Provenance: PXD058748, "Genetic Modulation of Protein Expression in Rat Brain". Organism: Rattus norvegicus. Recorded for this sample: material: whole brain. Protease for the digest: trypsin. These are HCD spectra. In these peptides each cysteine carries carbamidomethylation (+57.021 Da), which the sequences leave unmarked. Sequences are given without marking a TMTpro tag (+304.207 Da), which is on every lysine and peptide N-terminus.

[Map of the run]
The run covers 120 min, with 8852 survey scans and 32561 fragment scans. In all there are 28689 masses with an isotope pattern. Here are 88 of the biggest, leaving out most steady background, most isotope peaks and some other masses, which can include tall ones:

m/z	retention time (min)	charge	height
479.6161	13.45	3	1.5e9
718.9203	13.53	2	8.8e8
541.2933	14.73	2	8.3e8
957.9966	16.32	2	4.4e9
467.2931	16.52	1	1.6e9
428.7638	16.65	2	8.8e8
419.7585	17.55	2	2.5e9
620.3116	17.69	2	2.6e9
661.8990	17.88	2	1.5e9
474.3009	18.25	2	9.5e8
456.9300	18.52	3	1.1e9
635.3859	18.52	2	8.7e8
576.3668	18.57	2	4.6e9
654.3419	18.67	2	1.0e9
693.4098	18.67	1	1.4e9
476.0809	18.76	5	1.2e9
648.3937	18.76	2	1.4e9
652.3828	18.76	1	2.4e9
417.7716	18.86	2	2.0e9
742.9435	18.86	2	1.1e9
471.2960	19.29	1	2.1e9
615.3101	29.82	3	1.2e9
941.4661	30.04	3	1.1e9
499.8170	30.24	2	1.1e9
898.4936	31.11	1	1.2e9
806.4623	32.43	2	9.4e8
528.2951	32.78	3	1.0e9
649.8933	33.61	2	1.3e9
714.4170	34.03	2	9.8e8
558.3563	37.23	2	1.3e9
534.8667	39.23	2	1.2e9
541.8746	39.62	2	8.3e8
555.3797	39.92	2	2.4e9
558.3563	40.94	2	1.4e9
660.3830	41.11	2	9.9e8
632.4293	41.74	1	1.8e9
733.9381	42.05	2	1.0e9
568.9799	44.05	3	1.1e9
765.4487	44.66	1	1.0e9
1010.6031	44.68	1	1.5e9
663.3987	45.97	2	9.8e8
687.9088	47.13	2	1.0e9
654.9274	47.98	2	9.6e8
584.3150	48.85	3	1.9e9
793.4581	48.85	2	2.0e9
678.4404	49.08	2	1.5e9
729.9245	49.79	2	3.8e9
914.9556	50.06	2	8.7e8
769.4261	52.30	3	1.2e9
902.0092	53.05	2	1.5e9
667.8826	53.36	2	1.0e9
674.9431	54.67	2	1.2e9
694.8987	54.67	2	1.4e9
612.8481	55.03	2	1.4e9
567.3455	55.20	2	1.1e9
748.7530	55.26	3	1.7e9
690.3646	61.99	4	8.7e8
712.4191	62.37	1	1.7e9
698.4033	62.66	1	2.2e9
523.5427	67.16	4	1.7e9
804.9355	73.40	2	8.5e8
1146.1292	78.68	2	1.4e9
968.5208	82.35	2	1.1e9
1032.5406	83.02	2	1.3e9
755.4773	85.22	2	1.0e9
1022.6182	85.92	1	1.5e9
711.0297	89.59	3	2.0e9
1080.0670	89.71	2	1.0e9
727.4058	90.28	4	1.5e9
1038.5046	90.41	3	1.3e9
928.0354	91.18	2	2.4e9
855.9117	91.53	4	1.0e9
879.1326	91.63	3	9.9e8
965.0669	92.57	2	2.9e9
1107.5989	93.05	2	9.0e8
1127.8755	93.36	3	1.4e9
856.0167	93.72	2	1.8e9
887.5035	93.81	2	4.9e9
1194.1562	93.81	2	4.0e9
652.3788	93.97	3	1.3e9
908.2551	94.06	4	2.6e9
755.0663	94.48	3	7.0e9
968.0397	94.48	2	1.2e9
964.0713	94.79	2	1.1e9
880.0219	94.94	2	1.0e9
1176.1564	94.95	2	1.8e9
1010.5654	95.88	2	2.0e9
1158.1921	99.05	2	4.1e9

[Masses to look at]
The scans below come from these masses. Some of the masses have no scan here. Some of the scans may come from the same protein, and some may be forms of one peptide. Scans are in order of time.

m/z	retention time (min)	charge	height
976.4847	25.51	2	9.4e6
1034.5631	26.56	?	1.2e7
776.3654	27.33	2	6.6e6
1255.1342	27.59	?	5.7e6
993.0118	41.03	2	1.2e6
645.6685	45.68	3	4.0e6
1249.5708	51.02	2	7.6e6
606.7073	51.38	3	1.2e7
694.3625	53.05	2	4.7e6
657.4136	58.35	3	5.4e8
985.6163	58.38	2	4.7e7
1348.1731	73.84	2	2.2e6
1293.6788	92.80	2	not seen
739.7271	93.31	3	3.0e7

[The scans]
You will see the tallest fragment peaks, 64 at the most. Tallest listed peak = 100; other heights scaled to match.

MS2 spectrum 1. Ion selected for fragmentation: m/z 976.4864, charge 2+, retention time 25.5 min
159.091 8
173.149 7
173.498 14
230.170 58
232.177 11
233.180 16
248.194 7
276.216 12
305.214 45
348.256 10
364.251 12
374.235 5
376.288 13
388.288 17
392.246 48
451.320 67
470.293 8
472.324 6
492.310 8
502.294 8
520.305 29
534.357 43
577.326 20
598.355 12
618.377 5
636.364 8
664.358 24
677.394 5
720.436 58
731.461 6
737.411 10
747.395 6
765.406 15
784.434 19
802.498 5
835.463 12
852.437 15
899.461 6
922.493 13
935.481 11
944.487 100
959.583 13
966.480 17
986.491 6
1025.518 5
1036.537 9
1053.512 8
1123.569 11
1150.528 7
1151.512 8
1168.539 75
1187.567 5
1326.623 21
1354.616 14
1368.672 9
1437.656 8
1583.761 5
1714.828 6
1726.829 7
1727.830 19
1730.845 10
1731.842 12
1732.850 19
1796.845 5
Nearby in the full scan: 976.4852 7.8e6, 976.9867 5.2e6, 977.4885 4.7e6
What each peak is: 451.320 y_1; 598.355 y_2; 784.434 y_3; 899.461 y_4; 986.491 y_5; 1187.567 y_7; 392.246 b_1; 520.305 b_2; 577.326 b_3; 664.358 b_4; 765.406 b_5; 852.437 b_6; 966.480 b_7; 1053.512 b_8; 1168.539 b_9; 1354.616 b_10; 534.357 y_2-64; 720.436 y_3-64; 835.463 y_4-64; 922.493 y_5-64; 1036.537 y_6-64; 1123.569 y_7-64; 1368.672 y_10-64; 502.294 b_2-18; 747.395 b_5-18; 1150.528 b_9-18; 1151.512 b_9-17; 1437.656 b_11-64; 364.251 a_1; 492.310 a_2; 636.364 a_4; 737.411 a_5; 1025.518 a_8; 1326.623 a_10; 944.487 precursor-64^2; 159.091 Imm-W; 305.214 intact tag
Top candidate: SQGSTSNSDWM[Oxidation]K
Estimated confidence: 99%

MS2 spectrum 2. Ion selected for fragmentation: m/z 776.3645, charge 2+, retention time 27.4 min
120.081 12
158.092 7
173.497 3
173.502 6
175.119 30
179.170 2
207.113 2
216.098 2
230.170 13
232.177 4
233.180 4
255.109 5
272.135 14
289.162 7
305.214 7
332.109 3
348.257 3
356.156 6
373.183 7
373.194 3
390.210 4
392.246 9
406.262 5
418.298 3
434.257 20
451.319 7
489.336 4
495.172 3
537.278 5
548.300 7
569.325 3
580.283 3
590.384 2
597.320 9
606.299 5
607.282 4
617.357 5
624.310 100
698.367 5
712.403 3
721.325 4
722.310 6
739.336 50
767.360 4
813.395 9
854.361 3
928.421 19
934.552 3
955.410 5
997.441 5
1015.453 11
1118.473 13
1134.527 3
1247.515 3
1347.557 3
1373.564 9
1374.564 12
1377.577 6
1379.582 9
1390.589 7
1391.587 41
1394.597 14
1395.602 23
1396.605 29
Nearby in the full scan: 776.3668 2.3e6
What each peak is: 175.119 y_1; 289.162 y_2; 390.210 y_3; 537.278 y_4; 624.310 y_5; 739.336 y_6; 854.361 y_7; 955.410 y_8; 1118.473 y_9; 434.257 b_1; 597.320 b_2; 698.367 b_3; 813.395 b_4; 928.421 b_5; 1015.453 b_6; 158.092 y_1-17; 272.135 y_2-17; 373.183 y_3-17; 606.299 y_5-18; 607.282 y_5-17; 721.325 y_6-18; 722.310 y_6-17; 997.441 b_6-18; 406.262 a_1; 569.325 a_2; 767.360 precursor-18^2; 216.098 int(TN); 332.109 int(TDD); 495.172 int(YTDD); 120.081 Imm-F; 305.214 intact tag
Top candidate: EYTDDSFTNR
Estimated confidence: 99%

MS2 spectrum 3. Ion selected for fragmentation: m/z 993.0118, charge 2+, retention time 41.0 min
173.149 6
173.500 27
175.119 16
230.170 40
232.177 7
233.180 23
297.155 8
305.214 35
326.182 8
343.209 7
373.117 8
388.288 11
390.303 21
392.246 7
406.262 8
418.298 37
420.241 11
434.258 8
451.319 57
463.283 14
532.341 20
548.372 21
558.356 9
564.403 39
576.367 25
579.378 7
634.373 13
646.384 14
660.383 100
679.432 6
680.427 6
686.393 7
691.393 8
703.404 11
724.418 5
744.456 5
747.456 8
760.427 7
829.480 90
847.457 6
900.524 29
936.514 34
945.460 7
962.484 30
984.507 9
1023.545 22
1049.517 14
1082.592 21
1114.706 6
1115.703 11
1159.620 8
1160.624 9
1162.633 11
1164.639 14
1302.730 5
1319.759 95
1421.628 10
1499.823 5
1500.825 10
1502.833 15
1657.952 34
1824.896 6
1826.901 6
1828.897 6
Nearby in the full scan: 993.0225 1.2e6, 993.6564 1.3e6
What each peak is: 451.319 y_1; 564.403 y_2; 679.432 y_3; 936.514 y_5; 1023.545 y_6; 418.298 b_1; 532.341 b_2; 646.384 b_3; 703.404 b_4; 760.427 b_5; 847.457 b_6; 962.484 b_7; 1049.517 b_8; 1421.628 b_11; 945.460 b_7-17; 390.303 a_1; 984.507 precursor-17^2; 373.117 int(PCD); 305.214 intact tag
Top candidate: LNNGGSDSPCDLK
Estimated confidence: 99%

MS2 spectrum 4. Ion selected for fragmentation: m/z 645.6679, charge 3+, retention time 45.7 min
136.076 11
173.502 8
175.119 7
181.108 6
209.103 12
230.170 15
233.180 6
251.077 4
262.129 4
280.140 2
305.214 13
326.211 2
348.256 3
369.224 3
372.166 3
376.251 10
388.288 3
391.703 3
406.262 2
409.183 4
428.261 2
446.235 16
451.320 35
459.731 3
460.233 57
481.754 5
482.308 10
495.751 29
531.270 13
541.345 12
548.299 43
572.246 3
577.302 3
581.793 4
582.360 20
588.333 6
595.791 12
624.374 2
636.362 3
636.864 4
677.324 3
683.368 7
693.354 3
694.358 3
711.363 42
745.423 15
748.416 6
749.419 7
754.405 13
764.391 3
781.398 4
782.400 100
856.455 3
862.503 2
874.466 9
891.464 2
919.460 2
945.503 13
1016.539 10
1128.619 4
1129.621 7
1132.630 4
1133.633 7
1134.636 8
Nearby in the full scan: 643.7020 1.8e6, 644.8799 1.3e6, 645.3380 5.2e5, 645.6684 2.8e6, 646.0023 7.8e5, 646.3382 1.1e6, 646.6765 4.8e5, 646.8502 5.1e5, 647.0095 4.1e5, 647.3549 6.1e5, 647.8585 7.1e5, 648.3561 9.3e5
What each peak is: 451.320 y_1; 582.360 y_2; 745.423 y_3; 874.466 y_4; 945.503 y_5; 1016.539 y_6; 577.302 y_7^2; 694.358 y_9^2; 376.251 b_1; 548.299 b_3; 711.363 b_4; 782.400 b_5; 919.460 b_6; 460.233 b_6^2; 495.751 b_7^2; 531.270 b_8^2; 595.791 b_9^2; 677.324 b_10^2; 856.455 y_4-18; 693.354 b_4-18; 764.391 b_5-18; 348.256 a_1; 683.368 a_4; 754.405 a_5; 891.464 a_6; 181.108 int(AH-28); 209.103 int(AH); 280.140 int(AHA); 372.166 int(YAH); 409.183 int(HAAE); 136.076 Imm-Y; 305.214 intact tag
Top candidate: AGDYAHAAEYMK
Estimated confidence: 99%

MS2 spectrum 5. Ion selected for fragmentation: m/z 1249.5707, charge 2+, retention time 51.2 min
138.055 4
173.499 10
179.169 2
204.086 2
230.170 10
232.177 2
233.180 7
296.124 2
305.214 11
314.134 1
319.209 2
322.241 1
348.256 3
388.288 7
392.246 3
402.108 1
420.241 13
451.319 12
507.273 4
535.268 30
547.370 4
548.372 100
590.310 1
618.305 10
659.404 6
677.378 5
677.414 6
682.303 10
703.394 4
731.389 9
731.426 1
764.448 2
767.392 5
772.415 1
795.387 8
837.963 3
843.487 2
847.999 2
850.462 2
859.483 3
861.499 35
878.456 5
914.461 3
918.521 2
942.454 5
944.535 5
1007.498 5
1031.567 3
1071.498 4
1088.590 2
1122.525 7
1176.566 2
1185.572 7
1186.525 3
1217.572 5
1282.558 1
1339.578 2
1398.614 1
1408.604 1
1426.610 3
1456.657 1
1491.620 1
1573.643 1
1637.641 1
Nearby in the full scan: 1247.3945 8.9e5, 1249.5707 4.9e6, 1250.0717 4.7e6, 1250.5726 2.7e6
What each peak is: 451.319 y_1; 548.372 y_2; 677.414 y_3; 764.448 y_4; 861.499 y_5; 420.241 b_1; 535.268 b_2; 682.303 b_3; 795.387 b_4; 942.454 b_5; 1071.498 b_6; 1186.525 b_7; 1637.641 b_11; 659.404 y_3-18; 843.487 y_5-18; 944.535 y_6-64; 1031.567 y_7-64; 1088.590 y_8-64; 618.305 b_3-64; 731.389 b_4-64; 878.456 b_5-64; 1007.498 b_6-64; 1122.525 b_7-64; 1282.558 b_8-64; 1339.578 b_9-64; 1426.610 b_10-64; 1573.643 b_11-64; 392.246 a_1; 507.273 a_2; 767.392 a_4; 914.461 a_5; 1217.572 precursor-64^2; 296.124 int(PSE-18); 314.134 int(PSE); 305.214 intact tag
Top candidate: DDM[Oxidation]IFEDCGSM[Oxidation]PSEPK
Estimated confidence: 99%

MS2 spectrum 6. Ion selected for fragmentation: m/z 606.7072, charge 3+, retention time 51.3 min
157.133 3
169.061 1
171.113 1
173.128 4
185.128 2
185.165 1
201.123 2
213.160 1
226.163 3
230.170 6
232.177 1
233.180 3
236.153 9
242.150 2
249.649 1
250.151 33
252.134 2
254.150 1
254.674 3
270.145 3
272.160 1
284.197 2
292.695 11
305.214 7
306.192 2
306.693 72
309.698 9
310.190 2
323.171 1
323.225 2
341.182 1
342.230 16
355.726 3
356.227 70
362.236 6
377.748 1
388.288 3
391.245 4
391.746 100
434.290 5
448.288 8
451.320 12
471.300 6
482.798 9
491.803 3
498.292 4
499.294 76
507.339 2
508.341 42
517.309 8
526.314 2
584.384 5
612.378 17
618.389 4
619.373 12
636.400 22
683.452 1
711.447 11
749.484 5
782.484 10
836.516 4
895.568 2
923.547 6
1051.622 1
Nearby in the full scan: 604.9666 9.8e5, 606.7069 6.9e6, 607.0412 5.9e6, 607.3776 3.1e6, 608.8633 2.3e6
What each peak is: 451.320 y_1; 226.163 y_1^2; 508.341 y_2; 254.674 y_2^2; 636.400 y_3; 749.484 y_4; 836.516 y_5; 923.547 y_6; 362.236 b_1; 499.294 b_2; 250.151 b_2^2; 612.378 b_3; 306.693 b_3^2; 711.447 b_4; 356.227 b_4^2; 782.484 b_5; 391.746 b_5^2; 895.568 b_6; 448.288 b_6^2; 491.803 b_7^2; 434.290 y_1-17; 618.389 y_3-18; 619.373 y_3-17; 310.190 y_3-17^2; 482.798 b_7-18^2; 1051.622 b_8-18; 526.314 b_8-18^2; 471.300 a_2; 584.384 a_3; 683.452 a_4; 157.133 int(AI-28); 171.113 int(VA); 173.128 int(IS-28); 185.128 int(AI); 185.165 int(IV-28); 201.123 int(IS); 213.160 int(IV); 242.150 int(IQ); 254.150 int(AIS-18); 272.160 int(AIS); 284.197 int(IVA); 305.214 intact tag
Top candidate: GHIVAISSIQGK
Estimated confidence: 99%

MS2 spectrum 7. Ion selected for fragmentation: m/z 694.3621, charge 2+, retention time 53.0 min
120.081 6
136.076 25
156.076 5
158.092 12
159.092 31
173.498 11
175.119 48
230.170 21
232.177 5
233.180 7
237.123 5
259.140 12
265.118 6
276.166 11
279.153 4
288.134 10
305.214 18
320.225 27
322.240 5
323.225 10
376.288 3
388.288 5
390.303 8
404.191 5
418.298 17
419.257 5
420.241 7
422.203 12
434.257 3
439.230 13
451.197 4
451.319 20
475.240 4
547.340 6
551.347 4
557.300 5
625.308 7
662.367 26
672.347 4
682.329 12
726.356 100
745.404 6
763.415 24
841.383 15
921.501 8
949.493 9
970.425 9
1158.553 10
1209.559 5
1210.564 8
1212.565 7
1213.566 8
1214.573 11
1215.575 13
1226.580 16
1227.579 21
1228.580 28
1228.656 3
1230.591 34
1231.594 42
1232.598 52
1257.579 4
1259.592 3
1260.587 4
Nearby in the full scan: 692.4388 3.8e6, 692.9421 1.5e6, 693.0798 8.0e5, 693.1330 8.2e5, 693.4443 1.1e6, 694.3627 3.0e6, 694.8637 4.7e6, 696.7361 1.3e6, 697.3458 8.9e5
What each peak is: 175.119 y_1; 276.166 y_2; 439.230 y_3; 625.308 y_4; 726.356 y_5; 841.383 y_6; 970.425 y_7; 418.298 b_1; 547.340 b_2; 662.367 b_3; 763.415 b_4; 949.493 b_5; 158.092 y_1-17; 259.140 y_2-17; 422.203 y_3-17; 745.404 b_4-18; 390.303 a_1; 921.501 a_5; 237.123 int(YT-28); 265.118 int(YT); 288.134 int(TW); 451.197 int(TWY); 136.076 Imm-Y; 159.092 Imm-W; 305.214 intact tag
Top candidate: LEDTWYTR
Estimated confidence: 99%

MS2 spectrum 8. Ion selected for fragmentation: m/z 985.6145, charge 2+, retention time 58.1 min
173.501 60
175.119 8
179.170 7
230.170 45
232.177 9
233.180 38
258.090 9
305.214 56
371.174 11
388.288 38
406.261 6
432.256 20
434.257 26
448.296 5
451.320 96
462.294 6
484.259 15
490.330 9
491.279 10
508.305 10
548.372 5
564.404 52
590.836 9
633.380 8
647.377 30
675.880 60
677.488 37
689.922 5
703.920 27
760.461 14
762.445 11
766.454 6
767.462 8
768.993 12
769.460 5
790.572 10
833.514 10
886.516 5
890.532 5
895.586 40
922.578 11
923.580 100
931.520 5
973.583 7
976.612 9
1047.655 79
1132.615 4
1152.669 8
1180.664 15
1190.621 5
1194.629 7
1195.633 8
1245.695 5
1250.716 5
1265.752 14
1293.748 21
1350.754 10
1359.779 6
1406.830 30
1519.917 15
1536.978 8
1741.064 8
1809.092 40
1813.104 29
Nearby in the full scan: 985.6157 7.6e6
What each peak is: 451.320 y_1; 564.404 y_2; 677.488 y_3; 790.572 y_4; 1047.655 y_6; 1536.978 y_8; 768.993 y_8^2; 434.257 b_1; 491.279 b_2; 923.580 b_3; 1180.664 b_5; 590.836 b_5^2; 1293.748 b_6; 647.377 b_6^2; 1406.830 b_7; 703.920 b_7^2; 1519.917 b_8; 760.461 b_8^2; 406.261 a_1; 895.586 a_3; 1152.669 a_5; 1265.752 a_6; 976.612 precursor-18^2; 258.090 int(PC); 371.174 int(PCI); 484.259 int(PCII); 490.330 int(GK); 305.214 intact tag
Top candidate: EGKPCIIIK
Estimated confidence: 99%

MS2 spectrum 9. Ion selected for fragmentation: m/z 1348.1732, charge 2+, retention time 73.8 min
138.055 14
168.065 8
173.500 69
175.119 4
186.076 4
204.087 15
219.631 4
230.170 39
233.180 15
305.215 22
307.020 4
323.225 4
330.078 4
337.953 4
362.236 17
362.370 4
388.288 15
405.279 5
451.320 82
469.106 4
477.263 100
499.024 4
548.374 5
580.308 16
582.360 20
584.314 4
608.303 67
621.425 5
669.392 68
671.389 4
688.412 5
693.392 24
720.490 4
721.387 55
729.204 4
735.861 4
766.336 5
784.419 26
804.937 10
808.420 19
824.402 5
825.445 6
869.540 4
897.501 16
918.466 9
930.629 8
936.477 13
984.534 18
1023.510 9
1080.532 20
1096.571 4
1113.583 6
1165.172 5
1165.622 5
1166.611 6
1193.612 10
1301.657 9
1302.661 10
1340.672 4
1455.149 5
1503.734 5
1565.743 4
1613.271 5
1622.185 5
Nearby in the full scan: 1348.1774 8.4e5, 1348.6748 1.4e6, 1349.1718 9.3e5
What each peak is: 451.320 y_1; 582.360 y_2; 669.392 y_3; 784.419 y_4; 897.501 y_5; 984.534 y_6; 1113.583 y_7; 1301.657 y_9; 362.236 b_1; 477.263 b_2; 608.303 b_3; 721.387 b_4; 808.420 b_5; 936.477 b_6; 1023.510 b_7; 1080.532 b_8; 1193.612 b_9; 918.466 b_6-18; 1565.743 b_13-17; 580.308 a_3; 693.392 a_4; 1165.622 a_9; 305.215 intact tag; 1302.661 y_9 M+1
Top candidate: GDMISQSGLSNSTESLDSMK
Estimated confidence: 99%

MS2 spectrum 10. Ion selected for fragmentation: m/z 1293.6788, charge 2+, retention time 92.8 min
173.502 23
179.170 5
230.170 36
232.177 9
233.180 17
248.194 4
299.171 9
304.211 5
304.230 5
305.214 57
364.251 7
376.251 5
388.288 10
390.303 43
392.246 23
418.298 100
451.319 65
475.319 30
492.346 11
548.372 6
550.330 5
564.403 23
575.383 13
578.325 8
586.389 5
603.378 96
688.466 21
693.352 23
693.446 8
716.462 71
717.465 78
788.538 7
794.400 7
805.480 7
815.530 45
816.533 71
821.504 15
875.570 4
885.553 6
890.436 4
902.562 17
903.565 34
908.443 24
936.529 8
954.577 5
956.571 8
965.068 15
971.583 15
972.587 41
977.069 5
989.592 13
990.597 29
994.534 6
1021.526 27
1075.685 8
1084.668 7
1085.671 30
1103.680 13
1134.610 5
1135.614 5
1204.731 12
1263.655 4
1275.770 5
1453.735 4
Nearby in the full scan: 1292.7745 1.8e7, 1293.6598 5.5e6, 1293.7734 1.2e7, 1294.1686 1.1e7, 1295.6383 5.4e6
What each peak is: 451.319 y_1; 564.403 y_2; 693.446 y_3; 821.504 y_4; 936.529 y_5; 392.246 b_1; 578.325 b_2; 693.352 b_3; 794.400 b_4; 908.443 b_5; 1021.526 b_6; 1134.610 b_7; 1263.655 b_8; 890.436 b_5-18; 364.251 a_1; 550.330 a_2; 305.214 intact tag; 1135.614 b_7 M+1
Top candidate: SWDTNLIECNLDQELK
Estimated confidence: 90%

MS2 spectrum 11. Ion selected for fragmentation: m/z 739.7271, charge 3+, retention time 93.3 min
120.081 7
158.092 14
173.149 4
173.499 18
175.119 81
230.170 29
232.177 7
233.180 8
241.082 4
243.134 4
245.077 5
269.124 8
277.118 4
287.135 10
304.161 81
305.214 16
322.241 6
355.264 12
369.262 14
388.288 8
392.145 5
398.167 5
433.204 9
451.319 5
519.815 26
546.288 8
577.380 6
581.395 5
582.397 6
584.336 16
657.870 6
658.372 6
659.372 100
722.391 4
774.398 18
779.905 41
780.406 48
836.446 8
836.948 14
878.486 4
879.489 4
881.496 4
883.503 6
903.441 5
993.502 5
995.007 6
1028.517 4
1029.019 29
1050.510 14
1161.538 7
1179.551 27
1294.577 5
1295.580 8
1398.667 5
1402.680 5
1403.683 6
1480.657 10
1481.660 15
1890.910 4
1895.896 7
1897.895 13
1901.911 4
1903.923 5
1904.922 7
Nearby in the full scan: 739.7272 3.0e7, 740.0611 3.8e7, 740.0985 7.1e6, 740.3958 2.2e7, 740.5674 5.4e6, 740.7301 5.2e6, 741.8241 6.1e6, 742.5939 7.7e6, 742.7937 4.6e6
What each peak is: 175.119 y_1; 304.161 y_2; 433.204 y_3; 546.288 y_4; 659.372 y_5; 774.398 y_6; 903.441 y_7; 1050.510 y_8; 1179.551 y_9; 1294.577 y_10; 1480.657 y_11; 369.262 b_1^2; 519.815 b_3^2; 584.336 b_4^2; 657.870 b_5^2; 722.391 b_6^2; 779.905 b_7^2; 836.446 b_8^2; 158.092 y_1-17; 287.135 y_2-17; 1161.538 y_9-18; 243.134 int(LE); 245.077 int(DE); 277.118 int(EF); 392.145 int(DEF); 120.081 Imm-F; 305.214 intact tag; 658.372 b_5^2 M+1; 780.406 b_7^2 M+1; 836.948 b_8^2 M+1; 1295.580 y_10 M+1; 1481.660 y_11 M+1
Top candidate: KWDEFEDLLEER
Estimated confidence: 99%

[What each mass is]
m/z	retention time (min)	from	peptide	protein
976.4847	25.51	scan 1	SQGSTSNSDWM[Oxidation]K	Map1b
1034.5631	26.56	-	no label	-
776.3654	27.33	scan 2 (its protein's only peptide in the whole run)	EYTDDSFTNR	Cp (rests on one peptide)
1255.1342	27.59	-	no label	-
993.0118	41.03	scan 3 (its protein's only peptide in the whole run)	LNNGGSDSPCDLK	Rab11fip2 (rests on one peptide)
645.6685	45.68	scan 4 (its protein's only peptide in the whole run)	AGDYAHAAEYMK	Rnmt (rests on one peptide)
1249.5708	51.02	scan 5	DDM[Oxidation]IFEDCGSM[Oxidation]PSEPK	Atp1b1
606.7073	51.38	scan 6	GHIVAISSIQGK	Dhrs7b
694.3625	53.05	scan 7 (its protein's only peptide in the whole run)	LEDTWYTR	Ano10 (rests on one peptide)
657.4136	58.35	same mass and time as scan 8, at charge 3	EGKPCIIIK	Atp1b1
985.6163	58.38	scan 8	EGKPCIIIK	Atp1b1
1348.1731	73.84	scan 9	GDMISQSGLSNSTESLDSMK	Dlgap1
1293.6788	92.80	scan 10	SWDTNLIECNLDQELK	Map1b
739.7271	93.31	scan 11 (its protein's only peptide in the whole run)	KWDEFEDLLEER	Gnpat (rests on one peptide)

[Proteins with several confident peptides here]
- Scans 1 and 10: 2 peptides of Microtubule-associated protein 1B (Map1b, P15205). These scans cover residues 65-80 and 336-347 of its 2461 residues.
- Scans 5 and 8: 2 peptides of Sodium/potassium-transporting ATPase subunit beta-1 (Atp1b1, P07340). These scans cover residues 119-134 and 171-179 of its 304 residues.